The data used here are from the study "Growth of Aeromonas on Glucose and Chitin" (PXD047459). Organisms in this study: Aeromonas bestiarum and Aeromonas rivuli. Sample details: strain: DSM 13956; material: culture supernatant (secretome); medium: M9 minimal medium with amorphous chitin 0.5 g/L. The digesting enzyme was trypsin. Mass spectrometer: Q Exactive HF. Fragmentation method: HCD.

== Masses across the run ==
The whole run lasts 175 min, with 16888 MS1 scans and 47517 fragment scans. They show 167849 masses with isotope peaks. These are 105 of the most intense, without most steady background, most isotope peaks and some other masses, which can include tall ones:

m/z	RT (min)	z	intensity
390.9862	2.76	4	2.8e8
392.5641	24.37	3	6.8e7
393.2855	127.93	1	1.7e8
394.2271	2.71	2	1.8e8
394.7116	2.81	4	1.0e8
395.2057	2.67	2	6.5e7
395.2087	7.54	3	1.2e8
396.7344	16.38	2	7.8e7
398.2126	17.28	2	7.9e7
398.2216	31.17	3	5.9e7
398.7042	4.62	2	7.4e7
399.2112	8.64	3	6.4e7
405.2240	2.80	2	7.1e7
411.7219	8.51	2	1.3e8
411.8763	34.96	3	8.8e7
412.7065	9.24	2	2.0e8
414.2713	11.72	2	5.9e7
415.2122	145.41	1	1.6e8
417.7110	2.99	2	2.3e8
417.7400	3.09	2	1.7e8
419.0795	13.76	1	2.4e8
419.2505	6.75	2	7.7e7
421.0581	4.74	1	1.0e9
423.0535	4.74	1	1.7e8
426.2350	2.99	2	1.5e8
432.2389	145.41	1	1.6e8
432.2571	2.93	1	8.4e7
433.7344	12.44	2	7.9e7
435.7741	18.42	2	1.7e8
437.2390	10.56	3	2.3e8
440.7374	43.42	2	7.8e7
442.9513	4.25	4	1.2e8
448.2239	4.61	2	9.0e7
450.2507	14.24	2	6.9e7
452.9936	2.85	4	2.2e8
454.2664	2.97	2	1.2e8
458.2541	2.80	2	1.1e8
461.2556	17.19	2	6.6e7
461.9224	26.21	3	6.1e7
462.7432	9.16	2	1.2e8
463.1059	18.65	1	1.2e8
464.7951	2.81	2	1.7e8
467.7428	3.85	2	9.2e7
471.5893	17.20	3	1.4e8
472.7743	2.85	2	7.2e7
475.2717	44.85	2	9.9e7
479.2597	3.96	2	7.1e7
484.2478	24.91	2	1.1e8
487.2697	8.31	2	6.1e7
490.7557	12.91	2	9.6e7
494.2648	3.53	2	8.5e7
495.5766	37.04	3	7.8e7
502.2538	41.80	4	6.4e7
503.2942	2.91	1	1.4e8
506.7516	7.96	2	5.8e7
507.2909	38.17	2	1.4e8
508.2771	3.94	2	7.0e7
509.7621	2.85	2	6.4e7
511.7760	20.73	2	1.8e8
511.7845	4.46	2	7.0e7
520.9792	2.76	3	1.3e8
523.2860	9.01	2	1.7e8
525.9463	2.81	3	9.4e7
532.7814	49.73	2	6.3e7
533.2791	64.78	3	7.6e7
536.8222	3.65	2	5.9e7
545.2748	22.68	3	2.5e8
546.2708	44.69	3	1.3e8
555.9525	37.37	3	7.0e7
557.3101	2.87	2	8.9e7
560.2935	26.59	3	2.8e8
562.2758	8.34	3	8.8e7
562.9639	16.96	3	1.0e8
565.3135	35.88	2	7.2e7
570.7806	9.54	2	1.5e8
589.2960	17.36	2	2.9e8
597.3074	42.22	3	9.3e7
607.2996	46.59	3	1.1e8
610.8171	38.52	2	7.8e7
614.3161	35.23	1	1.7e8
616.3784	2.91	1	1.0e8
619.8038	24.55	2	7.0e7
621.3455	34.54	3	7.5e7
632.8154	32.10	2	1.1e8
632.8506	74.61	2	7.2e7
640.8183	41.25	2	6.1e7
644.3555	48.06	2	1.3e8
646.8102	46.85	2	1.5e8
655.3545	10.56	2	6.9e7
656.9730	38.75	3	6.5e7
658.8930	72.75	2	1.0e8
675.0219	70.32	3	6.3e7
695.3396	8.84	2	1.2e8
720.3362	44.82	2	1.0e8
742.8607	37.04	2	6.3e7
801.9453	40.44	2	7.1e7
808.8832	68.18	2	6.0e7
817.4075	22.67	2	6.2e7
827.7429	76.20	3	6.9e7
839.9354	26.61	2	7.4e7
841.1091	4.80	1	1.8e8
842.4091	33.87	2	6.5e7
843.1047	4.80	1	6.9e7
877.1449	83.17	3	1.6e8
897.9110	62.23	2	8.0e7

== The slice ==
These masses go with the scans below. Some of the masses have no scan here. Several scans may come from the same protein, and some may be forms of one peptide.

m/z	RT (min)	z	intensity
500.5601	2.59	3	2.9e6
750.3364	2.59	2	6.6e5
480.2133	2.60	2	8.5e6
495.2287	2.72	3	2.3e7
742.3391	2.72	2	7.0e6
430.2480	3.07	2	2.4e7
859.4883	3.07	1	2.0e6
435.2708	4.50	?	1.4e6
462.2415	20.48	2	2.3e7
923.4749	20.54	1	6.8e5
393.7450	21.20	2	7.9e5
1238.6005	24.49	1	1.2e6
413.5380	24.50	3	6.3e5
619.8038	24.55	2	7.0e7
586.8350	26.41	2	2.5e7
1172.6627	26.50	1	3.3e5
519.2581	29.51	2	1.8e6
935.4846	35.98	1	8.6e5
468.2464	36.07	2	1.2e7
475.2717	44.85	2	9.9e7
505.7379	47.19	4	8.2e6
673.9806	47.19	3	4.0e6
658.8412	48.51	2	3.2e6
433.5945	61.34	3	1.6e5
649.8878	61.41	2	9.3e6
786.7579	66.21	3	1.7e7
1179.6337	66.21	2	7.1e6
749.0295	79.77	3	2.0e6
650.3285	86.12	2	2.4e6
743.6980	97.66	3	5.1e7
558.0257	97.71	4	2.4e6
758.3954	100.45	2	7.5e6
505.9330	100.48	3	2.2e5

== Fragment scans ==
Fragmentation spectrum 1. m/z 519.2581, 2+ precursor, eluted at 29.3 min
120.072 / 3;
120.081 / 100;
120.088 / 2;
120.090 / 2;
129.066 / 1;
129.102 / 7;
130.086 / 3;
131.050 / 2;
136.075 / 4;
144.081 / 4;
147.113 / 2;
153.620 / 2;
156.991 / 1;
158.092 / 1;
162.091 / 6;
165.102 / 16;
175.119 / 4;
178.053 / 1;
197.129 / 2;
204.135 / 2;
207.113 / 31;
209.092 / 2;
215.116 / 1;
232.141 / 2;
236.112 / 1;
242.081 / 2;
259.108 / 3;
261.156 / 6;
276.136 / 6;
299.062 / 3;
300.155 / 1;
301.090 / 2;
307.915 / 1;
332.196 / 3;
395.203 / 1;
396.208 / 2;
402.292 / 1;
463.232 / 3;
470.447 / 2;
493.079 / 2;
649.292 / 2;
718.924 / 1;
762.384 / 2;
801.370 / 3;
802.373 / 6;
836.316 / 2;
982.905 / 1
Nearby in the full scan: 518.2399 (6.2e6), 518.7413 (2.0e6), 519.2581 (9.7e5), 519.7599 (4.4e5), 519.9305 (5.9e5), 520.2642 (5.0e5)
Possible peptides:
#1 FQLGEMAGGK | 99%
Protein: Outer membrane protein assembly factor BamC (bamC, A0AAP4J8V5, Aeromonas bestiarum)
Ions assigned:
  120.081 imm F
  129.066 int(AG)
  129.102 y(1)-H2O
  130.086 y(1)-NH3
  147.113 y(1)
  204.135 y(2)
  259.108 b(2)-NH3
  261.156 y(3)
  276.136 b(2)
  300.155 int(LGE)
  332.196 y(4)
  463.232 y(5)
  649.292 y(7)
  762.384 y(8)

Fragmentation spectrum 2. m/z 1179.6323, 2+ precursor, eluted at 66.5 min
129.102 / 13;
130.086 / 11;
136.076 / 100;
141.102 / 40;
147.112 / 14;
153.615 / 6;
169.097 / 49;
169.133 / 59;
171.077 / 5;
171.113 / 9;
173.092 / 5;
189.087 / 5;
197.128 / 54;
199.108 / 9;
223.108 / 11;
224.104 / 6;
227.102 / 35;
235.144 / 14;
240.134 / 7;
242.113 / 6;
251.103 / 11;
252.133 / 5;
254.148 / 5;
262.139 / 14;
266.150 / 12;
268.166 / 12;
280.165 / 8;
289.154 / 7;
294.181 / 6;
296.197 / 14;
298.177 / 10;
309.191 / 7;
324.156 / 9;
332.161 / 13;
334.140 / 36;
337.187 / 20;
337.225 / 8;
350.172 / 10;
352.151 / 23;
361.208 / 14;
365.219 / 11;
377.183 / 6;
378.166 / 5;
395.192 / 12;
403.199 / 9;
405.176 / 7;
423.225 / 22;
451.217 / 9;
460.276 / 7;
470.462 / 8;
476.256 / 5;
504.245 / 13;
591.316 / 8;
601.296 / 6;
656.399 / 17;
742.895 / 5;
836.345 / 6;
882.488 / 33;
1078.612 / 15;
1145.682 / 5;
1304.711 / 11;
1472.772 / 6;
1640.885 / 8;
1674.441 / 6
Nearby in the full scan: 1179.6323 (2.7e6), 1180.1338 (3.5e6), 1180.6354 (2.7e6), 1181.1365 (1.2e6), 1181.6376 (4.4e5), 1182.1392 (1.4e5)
Possible peptides:
#1 TSYVAPVPAPAPEPVPEPVVVDK | 99%
Protein: Porin OmpAII (ompAII, A0ABT7PV79, Aeromonas bestiarum)
Ions assigned:
  129.102 y(1)-H2O
  130.086 y(1)-NH3
  136.076 imm Y
  147.112 y(1)
  171.077 b(2)-H2O
  189.087 b(2)
  240.134 int(APA)
  262.139 y(2)
  266.150 int(PAP)
  268.166 int(VAP)
  294.181 int(PVP)
  296.197 int(PVV)
  324.156 a(3)
  332.161 int(SYV-H2O)
  334.140 b(3)-H2O
  337.187 int(PAPA)
  350.172 int(SYV)
  352.151 b(3)
  361.208 y(3)
  365.219 int(APVP)
  395.192 int(PAPE)
  423.225 a(4)
  451.217 b(4)
  460.276 y(4)
  504.245 b(5)-H2O
  591.316 int(PAPEPV)
  601.296 b(6)-H2O
  656.399 y(6)
  882.488 y(8)
  1078.612 y(10)
  1304.711 y(12)
  1640.885 y(16)

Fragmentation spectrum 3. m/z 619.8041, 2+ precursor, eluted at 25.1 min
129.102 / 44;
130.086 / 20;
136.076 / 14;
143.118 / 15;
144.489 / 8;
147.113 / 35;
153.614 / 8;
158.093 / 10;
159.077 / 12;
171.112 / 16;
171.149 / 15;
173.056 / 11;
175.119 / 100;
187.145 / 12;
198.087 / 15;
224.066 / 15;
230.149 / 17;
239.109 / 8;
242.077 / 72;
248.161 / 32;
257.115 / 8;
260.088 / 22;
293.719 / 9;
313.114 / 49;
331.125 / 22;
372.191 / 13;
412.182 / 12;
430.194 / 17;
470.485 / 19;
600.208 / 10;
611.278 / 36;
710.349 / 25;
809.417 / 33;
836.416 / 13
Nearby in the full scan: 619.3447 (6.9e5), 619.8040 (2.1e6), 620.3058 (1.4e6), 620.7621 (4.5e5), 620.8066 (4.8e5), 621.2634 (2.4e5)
Possible peptides:
#1 DGSAVVVGYTDR | 99%
Protein: Porin OmpAII (ompAII, A0ABT7PV79, Aeromonas bestiarum)
Ions assigned:
  136.076 imm Y
  143.118 int(AV-CO)
  158.093 y(1)-NH3
  159.077 int(SA)
  171.112 int(AV)
  173.056 b(2)
  175.119 y(1)
  242.077 b(3)-H2O
  260.088 b(3)
  313.114 b(4)-H2O
  331.125 b(4)
  412.182 b(5)-H2O
  430.194 b(5)
  611.278 y(5)
  710.349 y(6)
  809.417 y(7)

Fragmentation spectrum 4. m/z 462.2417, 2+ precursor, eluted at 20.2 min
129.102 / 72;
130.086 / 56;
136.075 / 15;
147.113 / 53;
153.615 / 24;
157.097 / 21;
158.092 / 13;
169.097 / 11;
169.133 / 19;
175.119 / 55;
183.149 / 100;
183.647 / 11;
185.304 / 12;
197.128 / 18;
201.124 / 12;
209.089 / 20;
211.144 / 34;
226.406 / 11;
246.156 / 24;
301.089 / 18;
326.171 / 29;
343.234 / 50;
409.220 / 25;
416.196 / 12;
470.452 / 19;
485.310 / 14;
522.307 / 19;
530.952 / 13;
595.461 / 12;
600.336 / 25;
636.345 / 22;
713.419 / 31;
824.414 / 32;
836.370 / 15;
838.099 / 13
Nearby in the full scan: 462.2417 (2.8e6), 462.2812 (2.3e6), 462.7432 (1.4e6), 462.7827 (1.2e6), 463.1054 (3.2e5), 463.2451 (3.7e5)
Possible peptides:
#1 VGMNLYAR | 98%
Protein: Outer membrane protein OmpK (OB935_22570, A0AAP4J9J2, Aeromonas bestiarum)
Ions assigned:
  129.102 a(2)
  136.075 imm Y
  157.097 b(2)
  158.092 y(1)-NH3
  175.119 y(1)
  246.156 y(2)
  409.220 y(3)
  416.196 int(GMNL)
  522.307 y(4)
  636.345 y(5)
  824.414 y(7)

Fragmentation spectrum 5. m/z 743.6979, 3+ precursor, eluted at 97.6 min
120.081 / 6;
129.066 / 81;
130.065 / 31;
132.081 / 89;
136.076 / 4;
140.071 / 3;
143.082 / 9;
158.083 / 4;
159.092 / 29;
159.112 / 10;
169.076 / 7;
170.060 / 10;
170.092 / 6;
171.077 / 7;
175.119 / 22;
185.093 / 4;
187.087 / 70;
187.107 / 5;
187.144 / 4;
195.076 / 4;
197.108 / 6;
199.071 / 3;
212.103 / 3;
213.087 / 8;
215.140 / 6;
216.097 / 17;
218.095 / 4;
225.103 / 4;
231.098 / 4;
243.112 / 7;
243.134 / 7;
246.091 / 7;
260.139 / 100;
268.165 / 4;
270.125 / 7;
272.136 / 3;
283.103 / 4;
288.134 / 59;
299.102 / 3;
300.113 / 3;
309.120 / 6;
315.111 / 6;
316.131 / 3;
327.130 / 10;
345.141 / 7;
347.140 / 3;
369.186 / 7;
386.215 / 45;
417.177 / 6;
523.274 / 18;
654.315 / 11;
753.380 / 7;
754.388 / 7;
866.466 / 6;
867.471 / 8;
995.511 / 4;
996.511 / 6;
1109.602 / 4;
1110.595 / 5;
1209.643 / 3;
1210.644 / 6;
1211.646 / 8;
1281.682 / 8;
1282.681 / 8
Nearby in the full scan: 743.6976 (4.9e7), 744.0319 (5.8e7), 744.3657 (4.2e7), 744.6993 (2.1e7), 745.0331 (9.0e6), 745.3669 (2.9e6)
Possible peptides:
#1 TWETNMSVATLELVMHPNR | 99%
Protein: Porin OmpAII (ompAII, A0ABT7PV79, Aeromonas bestiarum)
Ions assigned:
  159.092 imm W
  175.119 y(1)
  260.139 a(2)
  270.125 b(2)-H2O
  272.136 y(2)-NH3
  288.134 b(2)
  327.130 int(ETN-H2O)
  345.141 int(ETN)
  347.140 int(TNM)
  369.186 y(3)-NH3
  386.215 y(3)
  417.177 b(3)
  523.274 y(4)
  654.315 y(5)
  753.380 y(6)
  866.466 y(7)
  995.511 y(8)
  1209.643 y(10)

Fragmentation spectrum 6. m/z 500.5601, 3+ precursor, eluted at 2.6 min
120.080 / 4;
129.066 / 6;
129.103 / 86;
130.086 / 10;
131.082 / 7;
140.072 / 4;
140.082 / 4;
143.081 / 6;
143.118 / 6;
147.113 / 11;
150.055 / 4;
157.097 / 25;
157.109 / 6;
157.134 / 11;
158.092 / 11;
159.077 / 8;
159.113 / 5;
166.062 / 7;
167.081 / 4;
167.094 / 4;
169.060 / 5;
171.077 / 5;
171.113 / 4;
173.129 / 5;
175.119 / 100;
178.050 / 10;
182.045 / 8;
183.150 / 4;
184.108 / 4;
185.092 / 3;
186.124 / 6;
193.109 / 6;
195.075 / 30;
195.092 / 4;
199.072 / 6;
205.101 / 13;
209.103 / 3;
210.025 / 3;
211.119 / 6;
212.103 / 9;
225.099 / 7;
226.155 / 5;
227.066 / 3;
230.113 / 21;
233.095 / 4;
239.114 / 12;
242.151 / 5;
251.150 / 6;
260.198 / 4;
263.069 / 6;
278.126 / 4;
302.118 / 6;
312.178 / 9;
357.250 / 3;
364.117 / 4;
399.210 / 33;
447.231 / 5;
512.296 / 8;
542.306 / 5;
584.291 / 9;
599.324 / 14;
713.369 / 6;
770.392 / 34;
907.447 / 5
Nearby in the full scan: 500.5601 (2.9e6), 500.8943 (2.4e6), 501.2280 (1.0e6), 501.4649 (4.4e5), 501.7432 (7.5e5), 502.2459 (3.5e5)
Possible peptides:
#1 TQDM[Oxidation]THGNSLSHR | 99%
Protein: Large ribosomal subunit protein uL3 (rplC, A0AAP4JGJ1, Aeromonas bestiarum)
Ions assigned:
  157.109 y(1)-H2O
  158.092 y(1)-NH3
  175.119 y(1)
  212.103 b(2)-H2O
  230.113 b(2)
  312.178 y(2)
  364.117 int(DM[Oxidation]T)
  399.210 y(3)
  512.296 y(4)
  599.324 y(5)
  713.369 y(6)
  770.392 y(7)
  907.447 y(8)

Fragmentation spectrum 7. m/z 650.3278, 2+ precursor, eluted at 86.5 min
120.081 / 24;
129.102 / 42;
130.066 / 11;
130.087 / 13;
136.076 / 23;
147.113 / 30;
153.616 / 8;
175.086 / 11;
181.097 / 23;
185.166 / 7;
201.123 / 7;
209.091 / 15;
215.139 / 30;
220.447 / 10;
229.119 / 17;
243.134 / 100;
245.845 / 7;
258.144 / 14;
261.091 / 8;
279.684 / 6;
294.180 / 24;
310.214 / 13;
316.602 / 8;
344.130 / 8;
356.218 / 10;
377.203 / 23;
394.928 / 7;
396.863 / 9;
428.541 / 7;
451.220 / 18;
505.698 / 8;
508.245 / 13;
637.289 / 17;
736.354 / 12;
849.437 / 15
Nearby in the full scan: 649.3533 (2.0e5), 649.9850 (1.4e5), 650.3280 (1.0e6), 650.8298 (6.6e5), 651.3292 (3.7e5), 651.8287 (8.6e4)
Possible peptides:
#1 [Gln->pyro-Glu]-QPLELVEMTEK | 99%
Protein: Small ribosomal subunit protein uS9 (rpsI, A0AAP4JD67, Aeromonas bestiarum)
Ions assigned:
  129.102 y(1)-H2O
  130.087 y(1)-NH3
  147.113 y(1)
  181.097 a(2)
  209.091 b(2)
  258.144 y(2)-H2O
  294.180 a(3)
  356.218 int(LEL)
  377.203 y(3)
  451.220 b(4)
  508.245 y(4)
  637.289 y(5)
  736.354 y(6)
  849.437 y(7)

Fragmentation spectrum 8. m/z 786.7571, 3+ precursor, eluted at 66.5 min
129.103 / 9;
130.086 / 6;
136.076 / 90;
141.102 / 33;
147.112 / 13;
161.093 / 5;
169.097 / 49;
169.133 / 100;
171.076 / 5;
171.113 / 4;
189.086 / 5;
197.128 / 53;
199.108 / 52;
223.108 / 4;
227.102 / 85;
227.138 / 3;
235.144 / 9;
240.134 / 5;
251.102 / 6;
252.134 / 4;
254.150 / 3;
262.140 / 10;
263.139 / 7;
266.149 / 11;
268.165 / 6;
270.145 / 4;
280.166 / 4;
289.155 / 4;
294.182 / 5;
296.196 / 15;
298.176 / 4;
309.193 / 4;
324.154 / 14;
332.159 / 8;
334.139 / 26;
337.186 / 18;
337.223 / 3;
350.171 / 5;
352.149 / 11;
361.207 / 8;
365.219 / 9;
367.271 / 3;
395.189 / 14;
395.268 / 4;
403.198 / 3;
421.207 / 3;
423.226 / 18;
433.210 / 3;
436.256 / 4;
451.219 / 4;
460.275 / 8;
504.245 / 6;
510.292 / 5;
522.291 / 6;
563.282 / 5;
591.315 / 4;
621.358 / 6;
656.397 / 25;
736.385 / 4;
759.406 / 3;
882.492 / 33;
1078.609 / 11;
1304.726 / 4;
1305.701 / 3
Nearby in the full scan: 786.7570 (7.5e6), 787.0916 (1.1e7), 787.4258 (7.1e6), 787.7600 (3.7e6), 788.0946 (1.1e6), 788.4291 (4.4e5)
The same neutral mass as scan 2, at another charge and at about the same time. The peaks in common include that scan's b(4), y(1), y(2), y(3), y(4), y(6), y(8) and y(10).
Possible peptides:
#1 TSYVAPVPAPAPEPVPEPVVVDK | 99%
Protein: Porin OmpAII (ompAII, A0ABT7PV79, Aeromonas bestiarum)
Ions assigned:
  129.103 y(1)-H2O
  130.086 y(1)-NH3
  136.076 imm Y
  147.112 y(1)
  161.093 a(2)
  171.076 b(2)-H2O
  189.086 b(2)
  240.134 int(APA)
  262.140 y(2)
  266.149 int(PAP)
  268.165 int(VAP)
  294.182 int(PVP)
  296.196 int(PVV)
  324.154 a(3)
  332.159 int(SYV-H2O)
  334.139 b(3)-H2O
  337.186 int(PAPA)
  350.171 int(SYV)
  352.149 b(3)
  361.207 y(3)
  365.219 int(APVP)
  395.189 int(PAPE)
  395.268 int(PVVV)
  421.207 int(SYVA)
  423.226 a(4)
  433.210 b(4)-H2O
  451.219 b(4)
  460.275 y(4)
  504.245 b(5)-H2O
  510.292 int(PVVVD)
  522.291 int(PEPVV)
  563.282 int(PAPAPE)
  591.315 int(PAPEPV)
  621.358 int(PEPVVV)
  656.397 y(6)
  882.492 y(8)
  1078.609 y(10)

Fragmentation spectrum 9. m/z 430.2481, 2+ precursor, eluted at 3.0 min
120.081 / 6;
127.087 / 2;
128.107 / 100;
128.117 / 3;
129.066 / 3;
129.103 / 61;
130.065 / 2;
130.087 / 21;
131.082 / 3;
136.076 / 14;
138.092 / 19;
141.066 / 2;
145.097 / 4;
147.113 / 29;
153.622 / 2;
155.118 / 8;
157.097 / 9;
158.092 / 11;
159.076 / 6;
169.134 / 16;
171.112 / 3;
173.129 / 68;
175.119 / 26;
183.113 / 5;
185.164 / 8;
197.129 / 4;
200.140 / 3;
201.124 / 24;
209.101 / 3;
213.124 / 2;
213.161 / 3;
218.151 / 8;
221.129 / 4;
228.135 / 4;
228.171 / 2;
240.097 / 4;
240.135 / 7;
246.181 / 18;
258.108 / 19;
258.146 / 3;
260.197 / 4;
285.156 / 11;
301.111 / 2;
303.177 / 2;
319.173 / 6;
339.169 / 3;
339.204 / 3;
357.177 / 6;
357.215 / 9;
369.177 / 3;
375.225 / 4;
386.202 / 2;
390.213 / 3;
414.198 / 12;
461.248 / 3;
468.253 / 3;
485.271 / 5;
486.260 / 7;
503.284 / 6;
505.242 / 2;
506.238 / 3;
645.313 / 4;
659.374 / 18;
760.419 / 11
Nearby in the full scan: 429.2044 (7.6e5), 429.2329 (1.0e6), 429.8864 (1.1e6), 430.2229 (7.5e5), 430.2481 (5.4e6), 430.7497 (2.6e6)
Possible peptides:
#1 VTGVQEVK | 99%
Protein: Porin OmpAII (ompAII, A0ABT7PV79, Aeromonas bestiarum)
Ions assigned:
  129.103 y(1)-H2O
  130.087 y(1)-NH3
  147.113 y(1)
  173.129 a(2)
  183.113 b(2)-H2O
  201.124 b(2)
  228.171 y(2)-H2O
  240.135 b(3)-H2O
  246.181 y(2)
  258.146 b(3)
  285.156 int(GVQ)
  339.169 int(VQE-H2O)
  339.204 b(4)-H2O
  357.177 int(VQE)
  357.215 b(4)
  375.225 y(3)
  386.202 int(TGVQ)
  414.198 int(GVQE)
  468.253 b(5)-NH3
  485.271 b(5)
  486.260 y(4)-NH3
  503.284 y(4)
  659.374 y(6)
  760.419 y(7)

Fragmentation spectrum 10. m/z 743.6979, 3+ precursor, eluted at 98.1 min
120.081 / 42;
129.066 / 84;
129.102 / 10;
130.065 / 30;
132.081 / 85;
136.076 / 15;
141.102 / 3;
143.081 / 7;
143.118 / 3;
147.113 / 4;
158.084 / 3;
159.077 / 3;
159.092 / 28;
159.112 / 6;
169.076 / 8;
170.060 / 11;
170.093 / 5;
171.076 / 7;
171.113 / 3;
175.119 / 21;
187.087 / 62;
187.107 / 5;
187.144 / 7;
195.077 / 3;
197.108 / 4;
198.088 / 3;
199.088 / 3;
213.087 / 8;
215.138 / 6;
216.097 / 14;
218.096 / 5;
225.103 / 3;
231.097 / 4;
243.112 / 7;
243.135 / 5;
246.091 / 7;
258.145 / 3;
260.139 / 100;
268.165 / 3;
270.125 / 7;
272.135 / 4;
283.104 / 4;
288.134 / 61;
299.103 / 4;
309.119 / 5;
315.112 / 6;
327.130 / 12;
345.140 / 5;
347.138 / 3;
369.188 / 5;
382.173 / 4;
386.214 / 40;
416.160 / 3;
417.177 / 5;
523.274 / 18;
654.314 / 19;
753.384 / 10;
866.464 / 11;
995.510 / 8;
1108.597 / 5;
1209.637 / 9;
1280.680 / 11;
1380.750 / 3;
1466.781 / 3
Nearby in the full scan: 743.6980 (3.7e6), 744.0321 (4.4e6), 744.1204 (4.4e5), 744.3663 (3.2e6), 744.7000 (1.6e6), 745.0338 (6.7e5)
The same precursor as scan 5. Recurring here: scan 5's y(1), y(3), y(4), y(5), y(6), y(7), y(8) and y(10).
Possible peptides:
#1 TWETNMSVATLELVMHPNR | 98%
Protein: Porin OmpAII (ompAII, A0ABT7PV79, Aeromonas bestiarum)
Ions assigned:
  143.118 int(VA-CO)
  159.092 imm W
  159.112 int(SV-CO)
  171.113 int(VA)
  175.119 y(1)
  187.107 int(SV)
  187.144 int(TL-CO)
  198.088 int(TN-H2O)
  213.087 int(ET-H2O)
  215.138 int(TL)
  216.097 int(TN)
  218.096 int(NM-CO)
  231.097 int(ET)
  243.135 int(LE)
  246.091 int(NM)
  258.145 int(SVA)
  260.139 a(2)
  270.125 b(2)-H2O
  272.135 y(2)-NH3
  288.134 b(2)
  327.130 int(ETN-H2O)
  345.140 int(ETN)
  347.138 int(TNM)
  369.188 y(3)-NH3
  386.214 y(3)
  417.177 b(3)
  523.274 y(4)
  654.314 y(5)
  753.384 y(6)
  866.464 y(7)
  995.510 y(8)
  1108.597 y(9)
  1209.637 y(10)
  1280.680 y(11)
  1466.781 y(13)

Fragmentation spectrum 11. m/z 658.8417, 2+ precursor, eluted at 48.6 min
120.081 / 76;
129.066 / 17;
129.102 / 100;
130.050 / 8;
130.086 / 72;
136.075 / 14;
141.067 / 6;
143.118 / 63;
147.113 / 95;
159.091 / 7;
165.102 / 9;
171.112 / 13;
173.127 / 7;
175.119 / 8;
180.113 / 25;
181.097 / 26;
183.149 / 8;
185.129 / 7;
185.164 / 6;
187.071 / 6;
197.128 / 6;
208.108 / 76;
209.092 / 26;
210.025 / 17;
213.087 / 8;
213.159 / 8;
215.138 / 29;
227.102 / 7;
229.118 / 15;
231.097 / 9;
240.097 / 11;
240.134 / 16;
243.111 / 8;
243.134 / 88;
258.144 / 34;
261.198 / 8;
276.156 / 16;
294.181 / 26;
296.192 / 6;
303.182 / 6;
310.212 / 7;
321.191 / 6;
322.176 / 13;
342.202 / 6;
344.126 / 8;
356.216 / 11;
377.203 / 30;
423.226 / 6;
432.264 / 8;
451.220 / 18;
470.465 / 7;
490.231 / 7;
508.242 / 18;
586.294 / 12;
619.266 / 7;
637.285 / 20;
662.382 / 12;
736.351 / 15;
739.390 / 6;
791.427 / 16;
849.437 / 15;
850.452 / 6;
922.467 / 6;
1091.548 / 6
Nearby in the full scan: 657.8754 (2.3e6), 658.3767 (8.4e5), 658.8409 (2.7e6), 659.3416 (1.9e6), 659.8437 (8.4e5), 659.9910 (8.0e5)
Relative to scan 7, the neutral mass is about 17.03 Da heavier. Shared peaks include scan 7's y(1), y(3), y(4), y(5), y(6) and y(7).
Possible peptides:
#1 QPLELVEMTEK | 99%
Protein: Small ribosomal subunit protein uS9 (rpsI, A0AAP4JD67, Aeromonas bestiarum)
Ions assigned:
  129.102 y(1)-H2O
  130.086 y(1)-NH3
  147.113 y(1)
  185.164 int(LV-CO)
  208.108 b(2)-H2O
  209.092 b(2)-NH3
  213.087 int(TE-H2O)
  213.159 int(LV)
  215.138 int(LE-CO)
  229.118 int(VE)
  231.097 int(TE)
  243.134 int(LE)
  258.144 y(2)-H2O
  276.156 y(2)
  321.191 b(3)-H2O
  322.176 b(3)-NH3
  342.202 int(ELV)
  356.216 int(LEL)
  377.203 y(3)
  451.220 b(4)-NH3
  490.231 y(4)-H2O
  508.242 y(4)
  586.294 y(10)-NH3++
  637.285 y(5)
  662.382 b(6)-H2O
  736.351 y(6)
  791.427 b(7)-H2O
  849.437 y(7)
  922.467 b(8)-H2O

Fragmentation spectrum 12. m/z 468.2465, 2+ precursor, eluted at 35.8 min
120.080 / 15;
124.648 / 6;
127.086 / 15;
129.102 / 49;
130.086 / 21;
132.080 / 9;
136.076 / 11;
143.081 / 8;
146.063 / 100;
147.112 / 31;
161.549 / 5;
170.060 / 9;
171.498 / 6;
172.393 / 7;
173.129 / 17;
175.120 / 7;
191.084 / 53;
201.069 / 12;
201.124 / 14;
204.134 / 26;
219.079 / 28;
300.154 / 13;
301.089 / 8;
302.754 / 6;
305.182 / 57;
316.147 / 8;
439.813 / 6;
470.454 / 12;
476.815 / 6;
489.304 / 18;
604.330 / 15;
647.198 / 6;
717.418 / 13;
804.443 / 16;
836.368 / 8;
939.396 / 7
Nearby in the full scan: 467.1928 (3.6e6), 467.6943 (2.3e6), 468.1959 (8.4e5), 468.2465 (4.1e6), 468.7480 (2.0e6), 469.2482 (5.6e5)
Possible peptides:
#1 MSLDALTGK | 99%
Protein: Outer membrane protein OmpK (OB935_22570, A0AAP4J9J2, Aeromonas bestiarum)
Ions assigned:
  129.102 y(1)-H2O
  130.086 y(1)-NH3
  147.112 y(1)
  191.084 a(2)
  201.069 b(2)-H2O
  201.124 y(4)-NH3++
  204.134 y(2)
  219.079 b(2)
  300.154 int(LDA)
  305.182 y(3)
  489.304 y(5)
  604.330 y(6)
  717.418 y(7)
  804.443 y(8)

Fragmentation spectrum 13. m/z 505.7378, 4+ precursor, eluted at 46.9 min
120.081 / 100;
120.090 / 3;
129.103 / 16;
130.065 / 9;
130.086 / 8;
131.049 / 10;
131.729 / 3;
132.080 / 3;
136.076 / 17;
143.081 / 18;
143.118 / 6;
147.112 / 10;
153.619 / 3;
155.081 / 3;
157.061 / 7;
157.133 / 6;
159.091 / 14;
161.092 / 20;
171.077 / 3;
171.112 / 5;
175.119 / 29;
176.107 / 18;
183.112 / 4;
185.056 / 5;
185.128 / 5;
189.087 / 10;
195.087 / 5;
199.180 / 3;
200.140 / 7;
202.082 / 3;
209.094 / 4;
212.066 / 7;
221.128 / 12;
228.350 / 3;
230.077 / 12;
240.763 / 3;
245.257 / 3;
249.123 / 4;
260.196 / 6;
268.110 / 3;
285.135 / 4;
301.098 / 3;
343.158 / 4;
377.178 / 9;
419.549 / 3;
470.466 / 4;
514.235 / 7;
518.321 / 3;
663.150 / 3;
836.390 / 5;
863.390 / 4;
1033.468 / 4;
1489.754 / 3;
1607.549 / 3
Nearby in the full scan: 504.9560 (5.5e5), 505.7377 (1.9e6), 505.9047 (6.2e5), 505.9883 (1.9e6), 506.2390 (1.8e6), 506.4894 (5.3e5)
Possible peptides:
#1 TSDNLATFHGIYWHSDR | 90%
Protein: Outer membrane protein OmpK (OB935_22570, A0AAP4J9J2, Aeromonas bestiarum)
Ions assigned:
  120.081 imm F
  136.076 imm Y
  143.118 int(GI-CO)
  157.133 int(LA-CO)
  159.091 imm W
  161.092 a(2)
  171.077 b(2)-H2O
  171.112 int(GI)
  175.119 y(1)
  185.128 int(LA)
  189.087 b(2)
  195.087 int(HG)
  202.082 int(DN-CO)
  221.128 int(TF-CO)
  230.077 int(DN)
  249.123 int(TF)
  285.135 int(FH)
  343.158 int(DNL)
  377.178 y(3)
  514.235 y(4)
  863.390 y(6)

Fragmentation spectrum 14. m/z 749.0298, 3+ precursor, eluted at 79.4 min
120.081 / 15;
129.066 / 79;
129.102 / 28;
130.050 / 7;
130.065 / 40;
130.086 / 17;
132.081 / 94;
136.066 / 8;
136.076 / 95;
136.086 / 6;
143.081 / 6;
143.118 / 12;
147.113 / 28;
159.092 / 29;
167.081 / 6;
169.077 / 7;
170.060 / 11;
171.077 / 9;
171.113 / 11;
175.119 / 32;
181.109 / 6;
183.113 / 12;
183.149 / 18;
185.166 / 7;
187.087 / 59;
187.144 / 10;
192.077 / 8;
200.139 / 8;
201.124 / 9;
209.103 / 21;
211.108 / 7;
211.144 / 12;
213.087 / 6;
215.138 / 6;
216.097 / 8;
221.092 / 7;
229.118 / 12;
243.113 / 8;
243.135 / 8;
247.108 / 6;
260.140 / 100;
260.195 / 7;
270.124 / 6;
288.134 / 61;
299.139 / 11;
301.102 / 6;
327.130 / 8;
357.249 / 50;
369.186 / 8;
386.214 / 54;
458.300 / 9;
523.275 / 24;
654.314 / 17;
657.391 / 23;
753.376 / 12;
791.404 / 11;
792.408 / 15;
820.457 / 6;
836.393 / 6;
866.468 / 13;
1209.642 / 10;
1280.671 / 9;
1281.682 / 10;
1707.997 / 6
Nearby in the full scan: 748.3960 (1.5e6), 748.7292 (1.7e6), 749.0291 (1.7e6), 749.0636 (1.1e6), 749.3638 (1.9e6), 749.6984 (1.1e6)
Against scan 5, the neutral mass is about 16.00 Da heavier. The peaks in common include scan 5's b(2), y(1), y(3), y(4), y(5), y(6), y(7) and y(10).
Possible peptides:
#1 TWETNM[Oxidation]SVATLELVMHPNR | 98%
Protein: Porin OmpAII (ompAII, A0ABT7PV79, Aeromonas bestiarum)
Ions assigned:
  159.092 imm W
  175.119 y(1)
  260.140 a(2)
  270.124 b(2)-H2O
  288.134 b(2)
  369.186 y(3)-NH3
  386.214 y(3)
  523.275 y(4)
  654.314 y(5)
  753.376 y(6)
  866.468 y(7)
  1209.642 y(10)
  1280.671 y(11)
  1281.682 y(11) iso1

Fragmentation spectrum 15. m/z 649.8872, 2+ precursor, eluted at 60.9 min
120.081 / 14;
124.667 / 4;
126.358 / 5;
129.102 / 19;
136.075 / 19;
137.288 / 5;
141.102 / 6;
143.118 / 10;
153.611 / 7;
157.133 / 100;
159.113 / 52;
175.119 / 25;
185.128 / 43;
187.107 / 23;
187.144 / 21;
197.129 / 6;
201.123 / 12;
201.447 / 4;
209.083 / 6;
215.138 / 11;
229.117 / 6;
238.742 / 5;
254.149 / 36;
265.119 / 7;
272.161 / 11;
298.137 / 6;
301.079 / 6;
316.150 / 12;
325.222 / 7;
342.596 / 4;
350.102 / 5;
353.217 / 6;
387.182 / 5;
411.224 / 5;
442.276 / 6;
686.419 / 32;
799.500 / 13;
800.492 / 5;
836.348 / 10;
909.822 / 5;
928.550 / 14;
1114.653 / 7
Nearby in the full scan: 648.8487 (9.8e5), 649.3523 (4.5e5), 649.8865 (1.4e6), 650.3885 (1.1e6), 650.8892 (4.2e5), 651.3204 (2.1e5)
Possible peptides:
#1 AISVELPTTIVR | 99%
Protein: Elongation factor P (efp, A0AAP4JBZ0, Aeromonas bestiarum)
Ions assigned:
  157.133 a(2)
  159.113 int(SV-CO)
  175.119 y(1)
  185.128 b(2)
  187.107 int(SV)
  187.144 int(TI-CO)
  197.129 int(TI-H2O)
  201.123 int(IS)
  215.138 int(TI)
  229.117 int(VE)
  254.149 b(3)-H2O
  272.161 b(3)
  298.137 int(SVE-H2O)
  316.150 int(SVE)
  353.217 b(4)-H2O
  686.419 y(6)
  799.500 y(7)
  928.550 y(8)
  1114.653 y(10)

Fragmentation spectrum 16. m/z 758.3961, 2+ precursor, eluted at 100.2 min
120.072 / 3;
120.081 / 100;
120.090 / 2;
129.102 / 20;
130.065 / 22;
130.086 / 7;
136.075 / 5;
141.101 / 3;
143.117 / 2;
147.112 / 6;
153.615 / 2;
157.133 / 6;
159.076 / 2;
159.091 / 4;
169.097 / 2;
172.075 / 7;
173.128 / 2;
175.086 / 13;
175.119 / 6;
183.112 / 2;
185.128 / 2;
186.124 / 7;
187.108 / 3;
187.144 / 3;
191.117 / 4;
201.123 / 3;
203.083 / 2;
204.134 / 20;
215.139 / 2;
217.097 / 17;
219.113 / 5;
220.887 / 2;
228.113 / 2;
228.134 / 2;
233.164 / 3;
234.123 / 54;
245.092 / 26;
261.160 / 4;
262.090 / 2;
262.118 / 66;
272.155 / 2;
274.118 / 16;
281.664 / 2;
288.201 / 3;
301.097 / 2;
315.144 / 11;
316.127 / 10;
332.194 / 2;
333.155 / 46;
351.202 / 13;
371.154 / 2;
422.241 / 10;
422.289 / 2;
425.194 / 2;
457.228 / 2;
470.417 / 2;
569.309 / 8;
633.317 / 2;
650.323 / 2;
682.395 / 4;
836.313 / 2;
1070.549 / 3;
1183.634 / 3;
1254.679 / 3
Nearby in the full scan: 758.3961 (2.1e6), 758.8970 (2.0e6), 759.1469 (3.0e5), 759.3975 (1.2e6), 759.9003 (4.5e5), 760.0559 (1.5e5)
Possible peptides:
#1 NFALSSDVLFAFGK | 99%
Protein: Porin OmpAII (ompAII, A0ABT7PV79, Aeromonas bestiarum)
Ions assigned:
  120.081 imm F
  129.102 y(1)-H2O
  130.086 y(1)-NH3
  147.112 y(1)
  157.133 int(AL-CO)
  173.128 int(LS-CO)
  183.112 int(LS-H2O)
  185.128 int(AL)
  186.124 y(2)-H2O
  187.108 y(2)-NH3
  191.117 int(FA-CO)
  201.123 int(LS)
  204.134 y(2)
  219.113 int(FA)
  233.164 int(LF-CO)
  234.123 a(2)
  245.092 b(2)-NH3
  261.160 int(LF)
  262.118 b(2)
  315.144 b(3)-H2O
  316.127 b(3)-NH3
  332.194 int(FAL)
  333.155 b(3)
  351.202 y(3)
  422.241 y(4)
  569.309 y(5)
  682.395 y(6)
  1070.549 y(10)
  1183.634 y(11)
  1254.679 y(12)

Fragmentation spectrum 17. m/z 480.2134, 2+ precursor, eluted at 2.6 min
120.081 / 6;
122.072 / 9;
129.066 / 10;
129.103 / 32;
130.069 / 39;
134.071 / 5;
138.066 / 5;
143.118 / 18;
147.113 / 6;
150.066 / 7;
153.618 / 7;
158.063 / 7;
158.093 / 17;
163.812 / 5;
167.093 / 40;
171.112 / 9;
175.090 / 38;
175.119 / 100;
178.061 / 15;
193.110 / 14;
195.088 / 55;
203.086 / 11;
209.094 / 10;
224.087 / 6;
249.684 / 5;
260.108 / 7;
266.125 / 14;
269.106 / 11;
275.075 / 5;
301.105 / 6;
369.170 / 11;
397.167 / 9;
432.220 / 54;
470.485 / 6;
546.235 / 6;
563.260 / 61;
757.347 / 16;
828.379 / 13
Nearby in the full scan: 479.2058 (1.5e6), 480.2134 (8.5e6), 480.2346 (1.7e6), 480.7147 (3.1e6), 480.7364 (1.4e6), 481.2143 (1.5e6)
Possible peptides:
#1 MAGHMGAER | 99%
Protein: Large ribosomal subunit protein uL3 (rplC, A0AAP4JGJ1, Aeromonas bestiarum)
Ions assigned:
  129.066 int(AG)
  158.093 y(1)-NH3
  167.093 int(GH-CO)
  175.090 a(2)
  175.119 y(1)
  195.088 int(GH)
  203.086 b(2)
  260.108 b(3)
  266.125 int(AGH)
  269.106 int(HM)
  369.170 a(4)
  397.167 b(4)
  432.220 y(4)
  546.235 y(5)-NH3
  563.260 y(5)
  757.347 y(7)
  828.379 y(8)

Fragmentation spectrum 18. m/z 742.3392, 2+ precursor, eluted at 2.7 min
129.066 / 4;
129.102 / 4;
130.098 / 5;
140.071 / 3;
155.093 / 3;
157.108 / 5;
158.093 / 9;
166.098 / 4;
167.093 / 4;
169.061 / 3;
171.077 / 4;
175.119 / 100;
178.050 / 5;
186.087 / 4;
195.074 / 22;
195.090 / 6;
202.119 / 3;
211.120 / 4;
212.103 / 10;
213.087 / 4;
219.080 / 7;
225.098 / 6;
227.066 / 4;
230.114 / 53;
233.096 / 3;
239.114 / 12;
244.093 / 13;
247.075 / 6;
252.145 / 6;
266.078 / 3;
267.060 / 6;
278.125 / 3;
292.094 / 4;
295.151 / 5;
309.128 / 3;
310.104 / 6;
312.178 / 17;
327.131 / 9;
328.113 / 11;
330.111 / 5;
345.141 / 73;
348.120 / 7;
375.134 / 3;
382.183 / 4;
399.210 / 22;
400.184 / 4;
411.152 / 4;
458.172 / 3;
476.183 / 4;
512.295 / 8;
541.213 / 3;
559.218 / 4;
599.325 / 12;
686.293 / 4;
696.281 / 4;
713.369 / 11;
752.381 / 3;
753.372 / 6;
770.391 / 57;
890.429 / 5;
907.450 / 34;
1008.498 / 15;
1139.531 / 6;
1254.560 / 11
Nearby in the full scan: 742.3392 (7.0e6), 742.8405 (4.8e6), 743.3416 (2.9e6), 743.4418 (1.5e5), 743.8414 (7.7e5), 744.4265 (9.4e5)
Compared with scan 6, the neutral mass is about 15.99 Da lighter. The peaks in common include that scan's y(1), y(2), y(3), y(4), y(5), y(6), y(7) and y(8).
Possible peptides:
#1 TQDMTHGNSLSHR | 99%
Protein: Large ribosomal subunit protein uL3 (rplC, A0AAP4JGJ1, Aeromonas bestiarum)
Ions assigned:
  157.108 y(1)-H2O
  158.093 y(1)-NH3
  175.119 y(1)
  202.119 a(2)
  211.120 int(TH-CO)
  212.103 b(2)-H2O
  213.087 b(2)-NH3
  219.080 int(DM-CO)
  225.098 int(SH)
  230.114 b(2)
  233.096 int(MT)
  239.114 int(TH)
  244.093 int(QD)
  247.075 int(DM)
  295.151 y(2)-NH3
  309.128 int(HGN)
  312.178 y(2)
  327.131 b(3)-H2O
  328.113 b(3)-NH3
  330.111 int(DMT-H2O)
  345.141 b(3)
  348.120 int(DMT)
  375.134 int(QDM)
  382.183 y(3)-NH3
  399.210 y(3)
  458.172 b(4)-H2O
  476.183 b(4)
  512.295 y(4)
  559.218 b(5)-H2O
  599.325 y(5)
  696.281 b(6)-H2O
  713.369 y(6)
  752.381 y(7)-H2O
  753.372 y(7)-NH3
  770.391 y(7)
  890.429 y(8)-NH3
  907.450 y(8)
  1008.498 y(9)
  1139.531 y(10)
  1254.560 y(11)

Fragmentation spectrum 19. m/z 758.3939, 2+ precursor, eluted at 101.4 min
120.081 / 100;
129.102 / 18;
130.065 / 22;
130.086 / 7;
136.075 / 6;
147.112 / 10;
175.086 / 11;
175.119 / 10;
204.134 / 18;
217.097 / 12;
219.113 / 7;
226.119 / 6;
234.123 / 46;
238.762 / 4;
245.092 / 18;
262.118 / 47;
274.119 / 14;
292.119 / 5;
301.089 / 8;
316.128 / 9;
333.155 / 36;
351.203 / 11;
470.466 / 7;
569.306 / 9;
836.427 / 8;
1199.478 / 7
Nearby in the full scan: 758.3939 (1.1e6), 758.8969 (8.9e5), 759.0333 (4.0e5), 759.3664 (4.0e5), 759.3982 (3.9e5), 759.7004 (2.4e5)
Same precursor as scan 16. Shared peaks include scan 16's b(2), b(3), y(1), y(2), y(3) and y(5).
Possible peptides:
#1 NFALSSDVLFAFGK | 90%
Protein: Porin OmpAII (ompAII, A0ABT7PV79, Aeromonas bestiarum)
Ions assigned:
  120.081 imm F
  129.102 y(1)-H2O
  130.086 y(1)-NH3
  147.112 y(1)
  204.134 y(2)
  219.113 int(FA)
  234.123 a(2)
  245.092 b(2)-NH3
  262.118 b(2)
  316.128 b(3)-NH3
  333.155 b(3)
  351.203 y(3)
  569.306 y(5)

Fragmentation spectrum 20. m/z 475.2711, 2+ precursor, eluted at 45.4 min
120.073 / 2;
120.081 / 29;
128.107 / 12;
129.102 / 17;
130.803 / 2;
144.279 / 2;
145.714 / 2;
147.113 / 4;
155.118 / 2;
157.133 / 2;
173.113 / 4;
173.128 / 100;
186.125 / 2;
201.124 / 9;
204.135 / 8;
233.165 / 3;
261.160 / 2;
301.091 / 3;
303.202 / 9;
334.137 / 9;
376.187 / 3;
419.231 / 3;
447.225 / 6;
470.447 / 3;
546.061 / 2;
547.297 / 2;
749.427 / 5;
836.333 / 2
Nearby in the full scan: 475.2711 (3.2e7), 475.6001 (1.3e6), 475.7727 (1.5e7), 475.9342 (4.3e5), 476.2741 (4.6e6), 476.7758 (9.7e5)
Possible peptides:
#1 TVADFLVGK | 65%
Protein: Porin OmpAII (ompAII, A0ABT7PV79, Aeromonas bestiarum), if the peptide is right
Ions assigned:
  120.081 imm F
  129.102 y(1)-H2O
  147.113 y(1)
  173.128 a(2)
  186.125 y(2)-H2O
  201.124 b(2)
  204.135 y(2)
  233.165 int(FL-CO)
  261.160 int(FL)
  303.202 y(3)
  376.187 int(DFL)
  447.225 int(ADFL)
  749.427 y(7)

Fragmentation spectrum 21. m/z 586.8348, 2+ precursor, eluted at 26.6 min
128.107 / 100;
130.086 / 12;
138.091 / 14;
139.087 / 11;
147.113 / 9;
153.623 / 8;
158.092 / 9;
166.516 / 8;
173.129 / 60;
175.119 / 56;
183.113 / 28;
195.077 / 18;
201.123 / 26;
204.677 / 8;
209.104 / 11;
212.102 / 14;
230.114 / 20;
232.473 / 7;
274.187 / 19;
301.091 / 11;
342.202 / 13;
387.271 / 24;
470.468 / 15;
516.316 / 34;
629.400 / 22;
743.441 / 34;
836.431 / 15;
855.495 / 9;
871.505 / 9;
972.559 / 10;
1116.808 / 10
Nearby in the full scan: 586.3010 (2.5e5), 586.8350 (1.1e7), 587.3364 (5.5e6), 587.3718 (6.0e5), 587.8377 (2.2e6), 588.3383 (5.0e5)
Possible peptides:
#1 VTTQNLELVR | 99%
Protein: Large ribosomal subunit protein uL3 (rplC, A0AAP4JGJ1, Aeromonas bestiarum)
Ions assigned:
  158.092 y(1)-NH3
  173.129 a(2)
  175.119 y(1)
  183.113 b(2)-H2O
  201.123 b(2)
  212.102 int(TQ-H2O)
  230.114 int(TQ)
  274.187 y(2)
  342.202 int(ELV)
  387.271 y(3)
  516.316 y(4)
  629.400 y(5)
  743.441 y(6)
  871.505 y(7)

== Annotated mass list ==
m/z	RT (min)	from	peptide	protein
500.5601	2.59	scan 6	TQDM[Oxidation]THGNSLSHR	rplC
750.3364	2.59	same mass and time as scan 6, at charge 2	TQDM[Oxidation]THGNSLSHR	rplC
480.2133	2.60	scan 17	MAGHMGAER	rplC
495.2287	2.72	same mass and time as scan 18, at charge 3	TQDMTHGNSLSHR	rplC
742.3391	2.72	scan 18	TQDMTHGNSLSHR	rplC
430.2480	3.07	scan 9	VTGVQEVK	ompAII
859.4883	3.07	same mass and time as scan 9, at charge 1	VTGVQEVK	ompAII
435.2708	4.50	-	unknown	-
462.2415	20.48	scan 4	VGMNLYAR	Outer membrane protein OmpK (A0AAP4J9J2)
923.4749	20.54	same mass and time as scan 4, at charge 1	VGMNLYAR	Outer membrane protein OmpK (A0AAP4J9J2)
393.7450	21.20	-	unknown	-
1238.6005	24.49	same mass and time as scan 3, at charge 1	DGSAVVVGYTDR	ompAII
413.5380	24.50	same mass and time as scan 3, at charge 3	DGSAVVVGYTDR	ompAII
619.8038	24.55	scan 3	DGSAVVVGYTDR	ompAII
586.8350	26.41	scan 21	VTTQNLELVR	rplC
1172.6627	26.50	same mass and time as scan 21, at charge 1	VTTQNLELVR	rplC
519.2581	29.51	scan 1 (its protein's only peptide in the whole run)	FQLGEMAGGK	bamC (rests on one peptide)
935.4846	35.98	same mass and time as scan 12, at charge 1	MSLDALTGK	Outer membrane protein OmpK (A0AAP4J9J2)
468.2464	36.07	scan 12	MSLDALTGK	Outer membrane protein OmpK (A0AAP4J9J2)
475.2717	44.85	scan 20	TVADFLVGK (uncertain)	ompAII, if the peptide is right
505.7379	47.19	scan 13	TSDNLATFHGIYWHSDR	Outer membrane protein OmpK (A0AAP4J9J2)
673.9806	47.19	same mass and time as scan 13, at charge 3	TSDNLATFHGIYWHSDR	Outer membrane protein OmpK (A0AAP4J9J2)
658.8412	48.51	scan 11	QPLELVEMTEK	rpsI
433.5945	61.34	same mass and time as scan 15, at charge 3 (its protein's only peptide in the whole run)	AISVELPTTIVR	efp (rests on one peptide)
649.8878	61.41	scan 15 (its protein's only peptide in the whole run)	AISVELPTTIVR	efp (rests on one peptide)
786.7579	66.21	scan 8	TSYVAPVPAPAPEPVPEPVVVDK	ompAII
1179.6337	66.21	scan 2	TSYVAPVPAPAPEPVPEPVVVDK	ompAII
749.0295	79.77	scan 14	TWETNM[Oxidation]SVATLELVMHPNR	ompAII
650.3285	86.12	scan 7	[Gln->pyro-Glu]-QPLELVEMTEK	rpsI
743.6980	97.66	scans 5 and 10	TWETNMSVATLELVMHPNR	ompAII
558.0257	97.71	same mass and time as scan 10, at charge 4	TWETNMSVATLELVMHPNR	ompAII
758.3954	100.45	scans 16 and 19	NFALSSDVLFAFGK	ompAII
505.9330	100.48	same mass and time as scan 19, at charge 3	NFALSSDVLFAFGK	ompAII

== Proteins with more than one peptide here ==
- Scans 2, 3, 5, 8, 9, 10, 14, 16 and 19: 5 peptides of Porin OmpAII (ompAII, A0ABT7PV79, Aeromonas bestiarum). These scans cover residues 163-218, 243-254 and 325-332 of its 333 residues. Scan 20 may belong here too.
- Scans 4, 12 and 13: 3 peptides of Outer membrane protein OmpK (OB935_22570, A0AAP4J9J2, Aeromonas bestiarum). These scans cover residues 107-115, 156-163 and 221-237 of its 280 residues.
- Scans 6, 17, 18 and 21: 3 peptides of Large ribosomal subunit protein uL3 (rplC, A0AAP4JGJ1, Aeromonas bestiarum). These scans cover residues 130-142 and 162-180 of its 210 residues.